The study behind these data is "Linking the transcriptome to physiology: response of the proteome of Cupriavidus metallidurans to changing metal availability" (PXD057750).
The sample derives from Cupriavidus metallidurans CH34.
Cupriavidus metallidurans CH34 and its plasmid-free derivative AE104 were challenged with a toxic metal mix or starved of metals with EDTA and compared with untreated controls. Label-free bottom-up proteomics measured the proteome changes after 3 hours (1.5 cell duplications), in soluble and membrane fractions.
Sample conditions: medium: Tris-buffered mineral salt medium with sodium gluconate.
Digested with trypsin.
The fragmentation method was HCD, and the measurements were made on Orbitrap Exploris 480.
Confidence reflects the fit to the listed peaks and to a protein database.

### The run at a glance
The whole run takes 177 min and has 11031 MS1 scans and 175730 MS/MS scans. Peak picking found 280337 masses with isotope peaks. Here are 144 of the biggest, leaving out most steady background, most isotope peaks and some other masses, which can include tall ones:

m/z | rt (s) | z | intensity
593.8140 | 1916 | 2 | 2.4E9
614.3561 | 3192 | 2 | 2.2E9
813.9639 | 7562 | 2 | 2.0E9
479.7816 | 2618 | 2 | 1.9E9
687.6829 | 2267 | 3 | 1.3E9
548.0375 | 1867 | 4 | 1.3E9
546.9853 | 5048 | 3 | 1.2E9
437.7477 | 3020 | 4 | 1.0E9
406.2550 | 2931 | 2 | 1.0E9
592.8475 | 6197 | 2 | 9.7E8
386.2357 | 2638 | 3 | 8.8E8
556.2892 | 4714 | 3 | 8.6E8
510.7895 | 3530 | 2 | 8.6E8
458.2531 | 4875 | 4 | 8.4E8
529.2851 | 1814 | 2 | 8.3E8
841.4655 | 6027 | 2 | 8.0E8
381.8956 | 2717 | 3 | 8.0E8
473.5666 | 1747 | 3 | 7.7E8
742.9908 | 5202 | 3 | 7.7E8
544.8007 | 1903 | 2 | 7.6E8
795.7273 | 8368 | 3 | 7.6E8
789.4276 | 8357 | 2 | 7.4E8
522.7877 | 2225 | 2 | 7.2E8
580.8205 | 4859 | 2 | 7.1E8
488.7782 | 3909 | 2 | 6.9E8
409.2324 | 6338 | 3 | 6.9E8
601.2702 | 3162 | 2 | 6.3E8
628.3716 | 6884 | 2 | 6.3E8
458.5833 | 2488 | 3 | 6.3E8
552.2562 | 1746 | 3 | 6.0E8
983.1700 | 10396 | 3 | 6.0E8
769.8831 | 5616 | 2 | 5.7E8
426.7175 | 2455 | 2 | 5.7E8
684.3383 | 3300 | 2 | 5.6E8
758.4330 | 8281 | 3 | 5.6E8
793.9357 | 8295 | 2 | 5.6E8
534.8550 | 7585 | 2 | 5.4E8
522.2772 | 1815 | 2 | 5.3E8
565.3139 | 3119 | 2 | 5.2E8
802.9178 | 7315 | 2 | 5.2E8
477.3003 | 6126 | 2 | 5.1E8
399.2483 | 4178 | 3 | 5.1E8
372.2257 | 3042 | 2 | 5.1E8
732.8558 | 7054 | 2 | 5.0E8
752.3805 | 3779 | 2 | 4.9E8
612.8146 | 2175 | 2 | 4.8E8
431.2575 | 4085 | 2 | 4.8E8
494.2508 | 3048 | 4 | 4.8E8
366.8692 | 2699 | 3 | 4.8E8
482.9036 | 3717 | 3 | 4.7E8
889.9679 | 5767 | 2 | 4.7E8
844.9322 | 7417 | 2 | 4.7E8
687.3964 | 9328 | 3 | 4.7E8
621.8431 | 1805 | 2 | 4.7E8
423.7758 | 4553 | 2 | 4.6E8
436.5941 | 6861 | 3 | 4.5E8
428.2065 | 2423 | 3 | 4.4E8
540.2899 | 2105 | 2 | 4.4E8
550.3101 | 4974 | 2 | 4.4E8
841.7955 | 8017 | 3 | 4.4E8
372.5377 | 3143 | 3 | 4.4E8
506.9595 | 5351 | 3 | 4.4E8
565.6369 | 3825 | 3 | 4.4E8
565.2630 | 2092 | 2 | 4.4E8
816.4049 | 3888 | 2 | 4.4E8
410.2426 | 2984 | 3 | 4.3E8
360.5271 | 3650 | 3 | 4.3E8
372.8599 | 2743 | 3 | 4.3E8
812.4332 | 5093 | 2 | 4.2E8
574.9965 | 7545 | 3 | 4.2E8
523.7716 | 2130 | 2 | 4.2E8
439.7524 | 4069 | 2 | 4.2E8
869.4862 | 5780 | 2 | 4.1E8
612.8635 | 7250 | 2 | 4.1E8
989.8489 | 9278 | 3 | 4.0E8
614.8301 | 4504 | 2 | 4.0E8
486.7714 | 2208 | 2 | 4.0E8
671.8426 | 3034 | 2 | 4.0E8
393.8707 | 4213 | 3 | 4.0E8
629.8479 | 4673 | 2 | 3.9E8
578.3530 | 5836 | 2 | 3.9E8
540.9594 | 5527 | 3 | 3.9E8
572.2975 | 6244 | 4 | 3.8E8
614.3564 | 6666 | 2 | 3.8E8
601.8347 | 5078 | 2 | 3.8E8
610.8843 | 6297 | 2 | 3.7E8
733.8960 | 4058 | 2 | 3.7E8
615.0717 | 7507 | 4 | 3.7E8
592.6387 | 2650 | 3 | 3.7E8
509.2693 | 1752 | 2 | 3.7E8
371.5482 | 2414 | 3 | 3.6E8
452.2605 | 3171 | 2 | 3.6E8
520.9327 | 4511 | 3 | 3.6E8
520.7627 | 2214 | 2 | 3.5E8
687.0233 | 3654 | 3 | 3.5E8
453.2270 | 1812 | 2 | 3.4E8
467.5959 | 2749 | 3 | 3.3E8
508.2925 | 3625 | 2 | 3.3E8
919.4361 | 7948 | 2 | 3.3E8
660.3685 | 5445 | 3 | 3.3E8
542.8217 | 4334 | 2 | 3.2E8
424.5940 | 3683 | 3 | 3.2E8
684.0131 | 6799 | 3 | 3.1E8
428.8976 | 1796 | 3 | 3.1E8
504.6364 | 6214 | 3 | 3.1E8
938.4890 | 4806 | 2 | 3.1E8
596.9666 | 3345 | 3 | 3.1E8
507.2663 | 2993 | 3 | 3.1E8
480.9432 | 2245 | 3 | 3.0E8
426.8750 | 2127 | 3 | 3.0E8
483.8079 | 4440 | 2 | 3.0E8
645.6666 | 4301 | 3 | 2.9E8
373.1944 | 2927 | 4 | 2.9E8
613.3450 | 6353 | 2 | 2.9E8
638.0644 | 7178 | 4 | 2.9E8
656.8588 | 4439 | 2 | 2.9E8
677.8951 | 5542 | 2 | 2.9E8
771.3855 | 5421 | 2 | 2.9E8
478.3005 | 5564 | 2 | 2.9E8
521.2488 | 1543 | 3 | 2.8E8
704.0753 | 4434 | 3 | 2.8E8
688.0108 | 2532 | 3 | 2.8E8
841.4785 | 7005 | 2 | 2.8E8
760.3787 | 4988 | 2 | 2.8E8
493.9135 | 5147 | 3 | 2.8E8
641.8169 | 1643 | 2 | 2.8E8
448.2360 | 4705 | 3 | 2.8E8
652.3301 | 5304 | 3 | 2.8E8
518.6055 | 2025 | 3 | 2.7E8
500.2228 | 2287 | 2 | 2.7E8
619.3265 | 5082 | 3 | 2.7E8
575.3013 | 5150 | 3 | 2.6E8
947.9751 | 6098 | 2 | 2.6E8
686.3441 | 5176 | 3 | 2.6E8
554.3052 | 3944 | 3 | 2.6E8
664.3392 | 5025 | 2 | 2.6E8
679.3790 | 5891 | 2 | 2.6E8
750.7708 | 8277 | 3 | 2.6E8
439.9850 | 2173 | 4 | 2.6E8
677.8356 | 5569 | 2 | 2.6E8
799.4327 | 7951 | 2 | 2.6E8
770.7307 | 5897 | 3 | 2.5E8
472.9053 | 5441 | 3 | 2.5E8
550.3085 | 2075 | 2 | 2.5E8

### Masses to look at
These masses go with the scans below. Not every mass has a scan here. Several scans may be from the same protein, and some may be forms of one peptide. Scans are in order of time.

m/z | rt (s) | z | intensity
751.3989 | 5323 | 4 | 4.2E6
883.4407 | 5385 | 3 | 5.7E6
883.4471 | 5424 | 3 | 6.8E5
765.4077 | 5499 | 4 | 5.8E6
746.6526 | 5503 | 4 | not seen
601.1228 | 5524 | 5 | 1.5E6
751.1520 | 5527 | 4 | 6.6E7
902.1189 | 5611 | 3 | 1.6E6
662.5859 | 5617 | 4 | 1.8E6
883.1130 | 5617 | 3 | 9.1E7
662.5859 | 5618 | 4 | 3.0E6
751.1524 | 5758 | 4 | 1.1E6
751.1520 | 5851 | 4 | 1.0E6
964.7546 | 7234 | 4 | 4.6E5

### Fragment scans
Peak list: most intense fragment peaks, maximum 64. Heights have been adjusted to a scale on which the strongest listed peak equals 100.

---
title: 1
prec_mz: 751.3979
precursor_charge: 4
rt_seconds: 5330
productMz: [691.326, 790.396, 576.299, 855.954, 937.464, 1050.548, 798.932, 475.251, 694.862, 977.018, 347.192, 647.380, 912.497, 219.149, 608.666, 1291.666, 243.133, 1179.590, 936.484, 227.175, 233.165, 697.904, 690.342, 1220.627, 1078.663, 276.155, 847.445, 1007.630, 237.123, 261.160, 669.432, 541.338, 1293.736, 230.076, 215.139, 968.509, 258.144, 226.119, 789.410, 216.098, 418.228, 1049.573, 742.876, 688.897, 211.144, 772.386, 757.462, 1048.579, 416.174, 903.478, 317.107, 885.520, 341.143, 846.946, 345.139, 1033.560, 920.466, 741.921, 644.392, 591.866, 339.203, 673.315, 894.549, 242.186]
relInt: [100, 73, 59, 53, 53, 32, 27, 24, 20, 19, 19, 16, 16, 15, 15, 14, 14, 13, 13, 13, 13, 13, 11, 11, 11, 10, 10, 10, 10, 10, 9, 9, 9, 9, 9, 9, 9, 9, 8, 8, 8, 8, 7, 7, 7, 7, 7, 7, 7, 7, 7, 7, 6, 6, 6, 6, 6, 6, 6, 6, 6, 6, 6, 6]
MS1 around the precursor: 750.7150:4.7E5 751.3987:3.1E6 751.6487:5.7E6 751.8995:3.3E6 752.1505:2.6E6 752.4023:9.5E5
Putative peptide: ILKGEKPGAIASQTSDNLELFVN(deam)TGAAEK
Posterior probability: 0.99
Protein: ABC transporter, periplasmic substrate-binding protein (Rmet_1211, Q1LP29)
Marked peaks: 215.14 int(LE-CO); 216.10 int(SQ); 226.12 int(PGA); 227.18 b2; 230.08 int(DN); 233.17 int(LF-CO); 242.19 int(LK); 243.13 int(LE); 258.14 y2-H2O; 261.16 int(LF); 276.16 y2; 317.11 int(SDN); 339.20 int(PGAI); 345.14 int(N(deam)TGA); 347.19 y3; 418.23 y4; 475.25 y5; 541.34 b5; 576.30 y6; 608.67 b18 3+; 647.38 b13 2+; 669.43 b6; 673.32 y7-H2O; 688.90 b14-H2O 2+; 691.33 y7; 694.86 y13-H2O 2+; 697.90 b14 2+; 772.39 y8-H2O; 790.40 y8; 798.93 b16 2+; 846.95 b17-H2O 2+; 847.45 b17-NH3 2+; 855.95 b17 2+; 912.50 b18 2+; 937.46 y9; 968.51 b19-NH3 2+; 977.02 b19 2+; 1007.63 b10; 1033.56 b20 2+; 1050.55 y10; 1078.66 b11; 1179.59 y11

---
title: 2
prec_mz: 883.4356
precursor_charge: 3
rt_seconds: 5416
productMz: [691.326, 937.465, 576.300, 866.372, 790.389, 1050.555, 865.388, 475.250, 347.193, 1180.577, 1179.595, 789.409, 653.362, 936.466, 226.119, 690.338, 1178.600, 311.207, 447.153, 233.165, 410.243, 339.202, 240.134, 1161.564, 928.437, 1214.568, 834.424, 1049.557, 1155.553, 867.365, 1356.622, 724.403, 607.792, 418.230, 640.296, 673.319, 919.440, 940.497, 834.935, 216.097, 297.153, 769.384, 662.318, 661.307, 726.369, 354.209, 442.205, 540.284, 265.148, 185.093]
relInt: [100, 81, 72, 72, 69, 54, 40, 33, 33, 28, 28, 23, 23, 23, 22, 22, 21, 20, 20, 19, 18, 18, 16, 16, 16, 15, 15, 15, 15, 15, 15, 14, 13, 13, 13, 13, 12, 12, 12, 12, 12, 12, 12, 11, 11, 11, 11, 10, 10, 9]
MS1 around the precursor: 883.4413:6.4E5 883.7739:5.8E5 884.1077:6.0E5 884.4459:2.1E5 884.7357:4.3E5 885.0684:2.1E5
Relative to scan 1, this peptide measures about 354.28 Da lighter. The peaks in common include that scan's y4, y5, y6, y7, y8, y9, y10 and y11. Moved by the same mass: that scan's b10 to 653.36 (b7 here).
Putative peptide: GEKPGAIASQTSDNLELFVN(deam)TGAAEK
Posterior probability: 0.98
Protein: ABC transporter, periplasmic substrate-binding protein (Rmet_1211, Q1LP29)
Marked peaks: 216.10 int(SQ); 226.12 b5-H2O 2+; 297.15 b3-H2O; 339.20 int(PGAI); 347.19 y3; 410.24 int(PGAIA); 418.23 y4; 475.25 y5; 540.28 b6; 576.30 y6; 653.36 b7; 673.32 y7-H2O; 691.33 y7; 724.40 b8; 726.37 b15-H2O 2+; 790.39 y8; 919.44 y17 2+; 937.47 y9; 1050.56 y10; 1161.56 y11-H2O; 1179.60 y11; 1356.62 b14

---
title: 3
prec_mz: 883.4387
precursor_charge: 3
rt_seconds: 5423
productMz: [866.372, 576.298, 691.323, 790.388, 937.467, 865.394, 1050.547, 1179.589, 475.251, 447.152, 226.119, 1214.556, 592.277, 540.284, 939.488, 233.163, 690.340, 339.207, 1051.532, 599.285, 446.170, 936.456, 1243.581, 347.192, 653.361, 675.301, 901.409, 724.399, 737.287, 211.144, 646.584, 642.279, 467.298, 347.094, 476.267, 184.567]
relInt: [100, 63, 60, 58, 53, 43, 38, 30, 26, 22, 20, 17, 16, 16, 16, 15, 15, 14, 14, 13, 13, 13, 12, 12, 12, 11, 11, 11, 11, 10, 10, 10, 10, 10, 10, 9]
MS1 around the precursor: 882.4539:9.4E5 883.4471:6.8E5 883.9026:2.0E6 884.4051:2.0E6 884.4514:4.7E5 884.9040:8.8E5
The same precursor as scan 2 and at about the same time. The peaks in common include that scan's y3, y5, y6, y7, y8, y9, y10 and y11.
Putative peptide: GEKPGAIASQTSDNLELFVN(deam)TGAAEK
Posterior probability: 0.90
Protein: ABC transporter, periplasmic substrate-binding protein (Rmet_1211, Q1LP29)
Marked peaks: 226.12 b5-H2O 2+; 347.19 y3; 475.25 y5; 576.30 y6; 653.36 b7; 691.32 y7; 724.40 b8; 790.39 y8; 937.47 y9; 939.49 b10; 1050.55 y10; 1179.59 y11

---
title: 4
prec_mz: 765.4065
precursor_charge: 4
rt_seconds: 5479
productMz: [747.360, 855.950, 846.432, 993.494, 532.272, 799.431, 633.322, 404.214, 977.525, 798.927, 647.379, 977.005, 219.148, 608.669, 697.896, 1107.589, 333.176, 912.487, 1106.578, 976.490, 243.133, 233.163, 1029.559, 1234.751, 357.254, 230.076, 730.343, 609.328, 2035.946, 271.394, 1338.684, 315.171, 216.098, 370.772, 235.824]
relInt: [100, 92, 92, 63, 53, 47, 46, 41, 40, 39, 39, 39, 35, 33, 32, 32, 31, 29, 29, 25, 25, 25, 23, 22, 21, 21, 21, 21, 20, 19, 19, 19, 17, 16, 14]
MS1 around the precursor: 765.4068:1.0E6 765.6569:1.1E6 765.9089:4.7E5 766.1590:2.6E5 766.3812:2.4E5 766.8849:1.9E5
Putative peptide: ILKGEKPGAIASQTSDNLELFVNTGAAEK(cam)
Posterior probability: 0.25
Alternatives: ILKGEKPGAIASQTSDNLELFVNTGAAE(cam)K - 0.10
Protein: ABC transporter, periplasmic substrate-binding protein (Rmet_1211, Q1LP29), if the peptide is right
Marked peaks for the leading candidate: 216.10 int(SQ); 230.08 int(DN); 243.13 int(LE); 315.17 y2-H2O; 333.18 y2; 404.21 y3; 532.27 y5; 608.67 b18 3+; 633.32 y6; 647.38 b13 2+; 697.90 b14 2+; 730.34 y7-NH3; 747.36 y7; 798.93 b16 2+; 799.43 b16 2+ 13C; 846.43 y8; 855.95 b17 2+; 912.49 b18 2+; 976.49 y9-NH3; 977.01 b19 2+; 993.49 y9; 1106.58 y10; 1107.59 y10 13C

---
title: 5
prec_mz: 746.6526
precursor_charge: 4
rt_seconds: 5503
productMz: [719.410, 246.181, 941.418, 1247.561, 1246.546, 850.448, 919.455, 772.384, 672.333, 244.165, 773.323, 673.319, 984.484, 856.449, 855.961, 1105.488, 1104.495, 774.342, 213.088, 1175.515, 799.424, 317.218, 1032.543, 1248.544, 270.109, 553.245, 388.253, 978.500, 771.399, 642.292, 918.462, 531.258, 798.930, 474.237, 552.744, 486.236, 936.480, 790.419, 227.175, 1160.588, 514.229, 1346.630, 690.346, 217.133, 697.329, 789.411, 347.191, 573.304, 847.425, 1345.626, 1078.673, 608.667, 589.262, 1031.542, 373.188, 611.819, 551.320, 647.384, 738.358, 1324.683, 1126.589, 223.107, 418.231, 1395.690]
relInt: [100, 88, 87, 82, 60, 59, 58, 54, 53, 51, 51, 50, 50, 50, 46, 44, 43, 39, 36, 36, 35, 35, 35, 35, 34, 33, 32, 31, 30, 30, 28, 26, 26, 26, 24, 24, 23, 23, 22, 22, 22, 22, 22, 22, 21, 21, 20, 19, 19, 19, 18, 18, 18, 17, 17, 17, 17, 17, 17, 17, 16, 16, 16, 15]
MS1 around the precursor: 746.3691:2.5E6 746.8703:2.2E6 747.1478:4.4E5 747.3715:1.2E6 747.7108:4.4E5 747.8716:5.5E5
Putative peptide: unassigned

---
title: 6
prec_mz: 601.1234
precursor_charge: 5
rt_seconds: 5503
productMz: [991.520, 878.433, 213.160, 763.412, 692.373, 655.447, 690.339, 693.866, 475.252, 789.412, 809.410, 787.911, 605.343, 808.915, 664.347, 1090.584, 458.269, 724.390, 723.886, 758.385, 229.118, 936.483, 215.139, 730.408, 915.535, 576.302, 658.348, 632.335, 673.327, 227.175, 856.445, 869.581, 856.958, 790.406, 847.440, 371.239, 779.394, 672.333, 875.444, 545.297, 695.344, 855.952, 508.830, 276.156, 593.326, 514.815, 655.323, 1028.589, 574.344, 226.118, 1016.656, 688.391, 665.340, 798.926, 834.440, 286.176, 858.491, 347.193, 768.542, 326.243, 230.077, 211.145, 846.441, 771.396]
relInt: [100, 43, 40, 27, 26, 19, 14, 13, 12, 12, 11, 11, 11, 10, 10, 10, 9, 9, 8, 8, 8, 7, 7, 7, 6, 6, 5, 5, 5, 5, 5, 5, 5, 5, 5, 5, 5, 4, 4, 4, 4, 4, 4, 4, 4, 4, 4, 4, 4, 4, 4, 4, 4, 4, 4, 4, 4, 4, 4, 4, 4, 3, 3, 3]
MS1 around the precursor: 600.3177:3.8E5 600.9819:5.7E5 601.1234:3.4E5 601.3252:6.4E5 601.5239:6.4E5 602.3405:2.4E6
Against scan 1, the neutral mass is about 0.98 Da lighter. The peaks in common include that scan's b2, b16 2+, b17 2+, y2, y3, y5 and y6. Moved by the same mass: that scan's y7 to 690.34, y8 to 789.41, y9 to 936.48.
Putative peptide: ILKGEKPGAIASQTSDNLELFVNTGAAEK
Posterior probability: 0.90
Protein: ABC transporter, periplasmic substrate-binding protein (Rmet_1211, Q1LP29)
Marked peaks: 227.18 b2; 276.16 y2; 347.19 y3; 475.25 y5; 574.34 b12-H2O 2+; 576.30 y6; 672.33 y7-H2O; 673.33 y7-NH3; 690.34 y7; 771.40 y8-H2O; 789.41 y8; 798.93 b16 2+; 847.44 b17-NH3 2+; 855.95 b17 2+; 936.48 y9

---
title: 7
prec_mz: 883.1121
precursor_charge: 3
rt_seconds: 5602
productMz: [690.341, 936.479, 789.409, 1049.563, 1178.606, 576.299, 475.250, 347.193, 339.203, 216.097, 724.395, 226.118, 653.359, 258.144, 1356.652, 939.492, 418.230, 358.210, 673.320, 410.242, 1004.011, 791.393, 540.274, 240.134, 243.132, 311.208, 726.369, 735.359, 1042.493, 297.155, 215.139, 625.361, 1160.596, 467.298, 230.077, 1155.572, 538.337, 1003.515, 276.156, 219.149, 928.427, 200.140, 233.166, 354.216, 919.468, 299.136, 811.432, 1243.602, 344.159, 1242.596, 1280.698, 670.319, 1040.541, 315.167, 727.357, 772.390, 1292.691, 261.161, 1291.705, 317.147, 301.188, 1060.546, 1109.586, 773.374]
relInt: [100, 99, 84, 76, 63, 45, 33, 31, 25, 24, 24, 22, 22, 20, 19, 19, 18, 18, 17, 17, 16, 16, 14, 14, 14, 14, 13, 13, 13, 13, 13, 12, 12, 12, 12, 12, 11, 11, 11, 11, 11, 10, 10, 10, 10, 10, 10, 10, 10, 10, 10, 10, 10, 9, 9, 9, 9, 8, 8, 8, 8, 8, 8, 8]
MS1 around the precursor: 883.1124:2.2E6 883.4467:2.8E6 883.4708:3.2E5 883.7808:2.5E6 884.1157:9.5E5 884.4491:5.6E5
Compared with scan 2, the neutral mass is about 0.97 Da lighter. The peaks in common include scan 2's b6, b7, b8, b14, y3, y4, y5 and y6. Moved by the same mass: scan 2's y7 to 690.34, y8 to 789.41, y9 to 936.48, y10 to 1049.56, y11 to 1178.61.
Putative peptide: GEKPGAIASQTSDNLELFVNTGAAEK
Posterior probability: 0.99
Protein: ABC transporter, periplasmic substrate-binding protein (Rmet_1211, Q1LP29)
Marked peaks: 215.14 int(LE-CO); 216.10 int(SQ); 226.12 b5-H2O 2+; 230.08 int(DN); 233.17 int(LF-CO); 243.13 int(LE); 258.14 y2-H2O; 261.16 int(LF); 276.16 y2; 297.16 b3-H2O; 299.14 int(SQT-H2O); 315.17 b3; 317.15 int(SQT); 339.20 int(PGAI); 344.16 int(NTGA); 347.19 y3; 354.22 int(KPGA); 410.24 int(PGAIA); 418.23 y4; 475.25 y5; 540.27 b6; 576.30 y6; 653.36 b7; 673.32 y7-NH3; 690.34 y7; 724.40 b8; 726.37 b15-H2O 2+; 735.36 b15 2+; 772.39 y8-NH3; 789.41 y8; 811.43 b9; 936.48 y9; 939.49 b10; 1040.54 b11; 1049.56 y10; 1160.60 y11-H2O; 1178.61 y11; 1242.60 b13; 1243.60 b13 13C; 1291.71 y12; 1356.65 b14

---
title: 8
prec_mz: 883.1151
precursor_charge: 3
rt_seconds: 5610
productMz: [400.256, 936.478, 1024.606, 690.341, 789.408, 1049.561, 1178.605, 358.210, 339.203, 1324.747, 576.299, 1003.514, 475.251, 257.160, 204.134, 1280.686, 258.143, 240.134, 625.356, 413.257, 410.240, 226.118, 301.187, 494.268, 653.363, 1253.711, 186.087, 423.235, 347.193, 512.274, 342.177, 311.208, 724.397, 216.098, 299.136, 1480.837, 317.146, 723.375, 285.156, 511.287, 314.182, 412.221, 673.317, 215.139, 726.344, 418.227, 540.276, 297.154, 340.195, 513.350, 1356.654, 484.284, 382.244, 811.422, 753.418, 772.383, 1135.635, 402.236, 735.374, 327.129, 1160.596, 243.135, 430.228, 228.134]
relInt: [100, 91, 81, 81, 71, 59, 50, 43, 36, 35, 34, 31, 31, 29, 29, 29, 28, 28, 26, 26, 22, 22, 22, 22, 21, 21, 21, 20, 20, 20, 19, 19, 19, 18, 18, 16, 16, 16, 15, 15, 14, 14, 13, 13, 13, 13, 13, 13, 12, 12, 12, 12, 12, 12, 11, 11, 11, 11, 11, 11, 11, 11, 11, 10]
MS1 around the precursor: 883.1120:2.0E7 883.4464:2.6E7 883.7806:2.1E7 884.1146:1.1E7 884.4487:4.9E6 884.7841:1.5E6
Same precursor as scan 7 and at about the same time. Shared peaks include that scan's y4, y5, y6, y7, y8, y9, y10 and y11.
Putative peptide: GEKPGAIASQTSDNLELFVNTGAAEK
Posterior probability: 0.99
Protein: ABC transporter, periplasmic substrate-binding protein (Rmet_1211, Q1LP29)
Marked peaks: 215.14 int(LE-CO); 216.10 int(SQ); 226.12 b5-H2O 2+; 228.13 int(NL); 243.14 int(LE); 258.14 y2-H2O; 297.15 b3-H2O; 299.14 int(SQT-H2O); 317.15 int(SQT); 339.20 int(PGAI); 347.19 y3; 410.24 int(PGAIA); 412.22 b4; 418.23 y4; 475.25 y5; 540.28 b6; 576.30 y6; 653.36 b7; 673.32 y7-NH3; 690.34 y7; 724.40 b8; 735.37 b15 2+; 772.38 y8-NH3; 789.41 y8; 811.42 b9; 936.48 y9; 1049.56 y10; 1160.60 y11-H2O; 1178.61 y11; 1356.65 b14

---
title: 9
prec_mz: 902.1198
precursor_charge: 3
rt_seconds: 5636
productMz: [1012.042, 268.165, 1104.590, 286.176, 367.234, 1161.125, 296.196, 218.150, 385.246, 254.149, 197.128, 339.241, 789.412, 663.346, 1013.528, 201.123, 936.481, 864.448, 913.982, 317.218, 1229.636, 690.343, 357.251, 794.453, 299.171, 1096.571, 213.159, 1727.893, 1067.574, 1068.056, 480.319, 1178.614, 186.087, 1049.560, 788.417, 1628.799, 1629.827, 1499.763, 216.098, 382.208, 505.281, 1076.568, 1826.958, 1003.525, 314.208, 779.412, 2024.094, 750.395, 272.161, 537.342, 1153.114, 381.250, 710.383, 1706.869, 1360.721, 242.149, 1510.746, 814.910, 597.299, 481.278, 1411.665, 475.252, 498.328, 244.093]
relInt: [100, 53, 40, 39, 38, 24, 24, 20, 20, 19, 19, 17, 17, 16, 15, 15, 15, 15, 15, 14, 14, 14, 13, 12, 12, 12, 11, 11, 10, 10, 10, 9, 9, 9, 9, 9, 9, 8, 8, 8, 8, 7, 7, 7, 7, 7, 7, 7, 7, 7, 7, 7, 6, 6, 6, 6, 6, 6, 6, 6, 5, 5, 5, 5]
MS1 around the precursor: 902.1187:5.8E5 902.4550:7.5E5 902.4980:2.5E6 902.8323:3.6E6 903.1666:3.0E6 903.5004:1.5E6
Putative peptide: (cam)-GEKPGAIASQTSDNLELFVNTGAAEK
Posterior probability: 0.20
Alternatives: GEK(cam)PGAIASQTSDNLELFVNTGAAEK - 0.10; GE(cam)KPGAIASQTSDNLELFVNTGAAEK - 0.05
Protein: ABC transporter, periplasmic substrate-binding protein (Rmet_1211, Q1LP29), if the peptide is right
Marked peaks for the leading candidate: 216.10 a2; 244.09 b2; 382.21 b8-H2O 2+; 475.25 y5; 597.30 b6; 690.34 y7; 710.38 b7; 789.41 y8; 936.48 y9; 1049.56 y10; 1178.61 y11

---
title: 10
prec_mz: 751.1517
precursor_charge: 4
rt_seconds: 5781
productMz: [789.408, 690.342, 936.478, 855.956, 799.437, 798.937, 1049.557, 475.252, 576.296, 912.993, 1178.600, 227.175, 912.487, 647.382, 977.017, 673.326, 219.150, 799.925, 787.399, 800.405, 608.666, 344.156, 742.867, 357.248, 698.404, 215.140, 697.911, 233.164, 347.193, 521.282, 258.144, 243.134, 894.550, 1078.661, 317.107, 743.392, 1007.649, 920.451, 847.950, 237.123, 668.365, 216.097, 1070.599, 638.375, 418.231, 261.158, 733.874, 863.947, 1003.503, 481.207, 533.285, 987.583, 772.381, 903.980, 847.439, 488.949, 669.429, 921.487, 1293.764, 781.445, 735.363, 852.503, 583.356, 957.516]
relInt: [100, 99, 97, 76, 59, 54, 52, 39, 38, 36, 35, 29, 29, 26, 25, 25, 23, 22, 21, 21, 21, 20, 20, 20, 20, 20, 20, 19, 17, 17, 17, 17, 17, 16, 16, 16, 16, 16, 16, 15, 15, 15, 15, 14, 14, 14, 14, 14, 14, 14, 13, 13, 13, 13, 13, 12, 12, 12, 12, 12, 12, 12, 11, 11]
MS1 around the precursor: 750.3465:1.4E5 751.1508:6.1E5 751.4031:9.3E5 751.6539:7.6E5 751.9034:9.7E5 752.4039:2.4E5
The same neutral mass as scan 6, at another charge, but 5 min later. The peaks in common include that scan's b16 2+, b17 2+, y3, y5, y6, y7, y8 and y9.
Putative peptide: ILKGEKPGAIASQTSDNLELFVNTGAAEK
Posterior probability: 0.99
Protein: ABC transporter, periplasmic substrate-binding protein (Rmet_1211, Q1LP29)
Marked peaks: 215.14 int(LE-CO); 216.10 int(SQ); 227.18 b2; 233.16 int(LF-CO); 243.13 int(LE); 258.14 y2-H2O; 261.16 int(LF); 317.11 int(SDN); 344.16 int(NTGA); 347.19 y3; 418.23 y4; 475.25 y5; 576.30 y6; 583.36 b12 2+; 608.67 b18 3+; 638.38 b13-H2O 2+; 647.38 b13 2+; 669.43 b6; 673.33 y7-NH3; 690.34 y7; 697.91 b14 2+; 772.38 y8-NH3; 789.41 y8; 798.94 b16 2+; 799.44 b16 2+ 13C; 847.44 b17-NH3 2+; 855.96 b17 2+; 894.55 b9; 903.98 b18-NH3 2+; 912.49 b18 2+; 912.99 b18 2+ 13C; 936.48 y9; 977.02 b19 2+; 1049.56 y10; 1078.66 b11; 1178.60 y11; 1293.76 b13

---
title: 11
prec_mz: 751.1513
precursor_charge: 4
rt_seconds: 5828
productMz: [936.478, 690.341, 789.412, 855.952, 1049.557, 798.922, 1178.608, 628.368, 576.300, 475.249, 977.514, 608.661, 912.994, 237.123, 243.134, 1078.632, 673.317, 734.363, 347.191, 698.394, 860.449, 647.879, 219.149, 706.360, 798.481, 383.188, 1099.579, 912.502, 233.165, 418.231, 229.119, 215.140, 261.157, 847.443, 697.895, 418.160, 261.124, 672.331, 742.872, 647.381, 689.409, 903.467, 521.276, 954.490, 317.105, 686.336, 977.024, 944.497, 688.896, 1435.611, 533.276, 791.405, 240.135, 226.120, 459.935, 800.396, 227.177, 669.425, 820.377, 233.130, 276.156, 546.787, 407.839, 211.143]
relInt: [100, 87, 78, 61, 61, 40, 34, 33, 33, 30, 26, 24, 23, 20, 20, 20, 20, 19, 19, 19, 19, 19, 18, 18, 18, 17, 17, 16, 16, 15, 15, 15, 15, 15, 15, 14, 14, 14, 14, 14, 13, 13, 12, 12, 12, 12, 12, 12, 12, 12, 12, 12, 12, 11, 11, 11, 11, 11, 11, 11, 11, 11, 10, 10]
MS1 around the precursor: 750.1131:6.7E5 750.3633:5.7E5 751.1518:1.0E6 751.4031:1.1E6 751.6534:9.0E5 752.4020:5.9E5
The same precursor as scan 10. The peaks in common include that scan's y4, y5, y6, y7, y8, y9, y10 and y11.
Putative peptide: ILKGEKPGAIASQTSDNLELFVNTGAAEK
Posterior probability: 0.99
Protein: ABC transporter, periplasmic substrate-binding protein (Rmet_1211, Q1LP29)
Marked peaks: 215.14 int(LE-CO); 226.12 int(PGA); 227.18 b2; 243.13 int(LE); 276.16 y2; 347.19 y3; 418.23 y4; 475.25 y5; 576.30 y6; 608.66 b18 3+; 647.38 b13 2+; 647.88 b13 2+ 13C; 669.43 b6; 672.33 y7-H2O; 673.32 y7-NH3; 688.90 b14-H2O 2+; 690.34 y7; 697.90 b14 2+; 698.39 b14 2+ 13C; 789.41 y8; 798.92 b16 2+; 847.44 b17-NH3 2+; 855.95 b17 2+; 912.50 b18 2+; 936.48 y9; 977.02 b19 2+; 1049.56 y10; 1178.61 y11

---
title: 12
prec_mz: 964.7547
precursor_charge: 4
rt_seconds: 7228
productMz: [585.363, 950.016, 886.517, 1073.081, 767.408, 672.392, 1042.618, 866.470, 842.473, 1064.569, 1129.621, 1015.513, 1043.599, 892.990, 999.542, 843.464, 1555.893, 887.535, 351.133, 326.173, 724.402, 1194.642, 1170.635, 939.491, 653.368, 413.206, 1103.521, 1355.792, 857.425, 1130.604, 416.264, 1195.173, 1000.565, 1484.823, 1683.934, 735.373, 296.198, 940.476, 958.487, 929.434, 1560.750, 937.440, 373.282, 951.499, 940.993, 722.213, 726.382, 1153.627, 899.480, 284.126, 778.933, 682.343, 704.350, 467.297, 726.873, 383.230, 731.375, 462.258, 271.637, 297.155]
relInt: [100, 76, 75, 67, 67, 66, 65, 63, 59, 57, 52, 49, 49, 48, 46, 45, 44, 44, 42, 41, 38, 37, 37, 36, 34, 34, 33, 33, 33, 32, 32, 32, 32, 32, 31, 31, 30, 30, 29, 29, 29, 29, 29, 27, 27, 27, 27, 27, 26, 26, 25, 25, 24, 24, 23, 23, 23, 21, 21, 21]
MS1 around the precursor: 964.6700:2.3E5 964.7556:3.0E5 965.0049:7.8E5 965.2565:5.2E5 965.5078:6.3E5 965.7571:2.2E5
Compared with scan 8, this peptide measures about 1208.67 Da heavier. Shared peaks include scan 8's b7, b8 and b15 2+. Shifted by that mass: that scan's y3 to 1555.89 (y14 here), y5 to 1683.93 (y16 here).
Putative peptide: GEKPGAIASQTSDNLELFVNTGAAEK(cam)QGVTLSPDLIK
Posterior probability: 0.70
Protein: ABC transporter, periplasmic substrate-binding protein (Rmet_1211, Q1LP29), if the peptide is right
Marked peaks: 297.16 b3-H2O; 326.17 int(PDL); 373.28 y3; 413.21 int(LSPD); 585.36 y5; 653.37 b7; 672.39 y6; 724.40 b8; 735.37 b15 2+; 842.47 y16 2+; 886.52 y8; 892.99 y17 2+; 939.49 b10; 940.99 y18-H2O 2+; 950.02 y18 2+; 999.54 y19 2+; 1042.62 y10; 1064.57 y20-NH3 2+; 1073.08 y20 2+; 1129.62 y21 2+; 1153.63 y11-NH3; 1355.79 y12; 1484.82 y13; 1555.89 y14; 1683.93 y16

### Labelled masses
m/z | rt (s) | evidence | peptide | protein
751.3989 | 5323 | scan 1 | ILKGEKPGAIASQTSDNLELFVN(deam)TGAAEK | ABC transporter, periplasmic substrate-binding protein (Q1LP29)
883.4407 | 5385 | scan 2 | GEKPGAIASQTSDNLELFVN(deam)TGAAEK | ABC transporter, periplasmic substrate-binding protein (Q1LP29)
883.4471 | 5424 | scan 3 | GEKPGAIASQTSDNLELFVN(deam)TGAAEK | ABC transporter, periplasmic substrate-binding protein (Q1LP29)
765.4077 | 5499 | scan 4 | ILKGEKPGAIASQTSDNLELFVNTGAAEK(cam) (only a guess) | ABC transporter, periplasmic substrate-binding protein (Q1LP29), if the peptide is right
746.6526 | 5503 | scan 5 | unknown | -
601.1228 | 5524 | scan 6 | ILKGEKPGAIASQTSDNLELFVNTGAAEK | ABC transporter, periplasmic substrate-binding protein (Q1LP29)
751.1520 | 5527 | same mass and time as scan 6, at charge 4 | ILKGEKPGAIASQTSDNLELFVNTGAAEK | ABC transporter, periplasmic substrate-binding protein (Q1LP29)
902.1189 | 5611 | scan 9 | (cam)-GEKPGAIASQTSDNLELFVNTGAAEK (only a guess) | ABC transporter, periplasmic substrate-binding protein (Q1LP29), if the peptide is right
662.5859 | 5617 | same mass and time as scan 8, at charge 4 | GEKPGAIASQTSDNLELFVNTGAAEK | ABC transporter, periplasmic substrate-binding protein (Q1LP29)
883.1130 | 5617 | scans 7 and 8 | GEKPGAIASQTSDNLELFVNTGAAEK | ABC transporter, periplasmic substrate-binding protein (Q1LP29)
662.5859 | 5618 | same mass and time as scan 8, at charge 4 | GEKPGAIASQTSDNLELFVNTGAAEK | ABC transporter, periplasmic substrate-binding protein (Q1LP29)
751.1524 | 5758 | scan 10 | ILKGEKPGAIASQTSDNLELFVNTGAAEK | ABC transporter, periplasmic substrate-binding protein (Q1LP29)
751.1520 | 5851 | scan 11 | ILKGEKPGAIASQTSDNLELFVNTGAAEK | ABC transporter, periplasmic substrate-binding protein (Q1LP29)
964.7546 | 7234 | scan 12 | GEKPGAIASQTSDNLELFVNTGAAEK(cam)QGVTLSPDLIK (uncertain) | ABC transporter, periplasmic substrate-binding protein (Q1LP29), if the peptide is right

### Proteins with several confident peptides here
- Scans 1, 2, 3, 6, 7, 8, 10 and 11: 2 peptides of ABC transporter, periplasmic substrate-binding protein (Rmet_1211, Q1LP29). These scans cover residues 277-305 of its 323 residues. Scans 4, 9 and 12 may belong here too.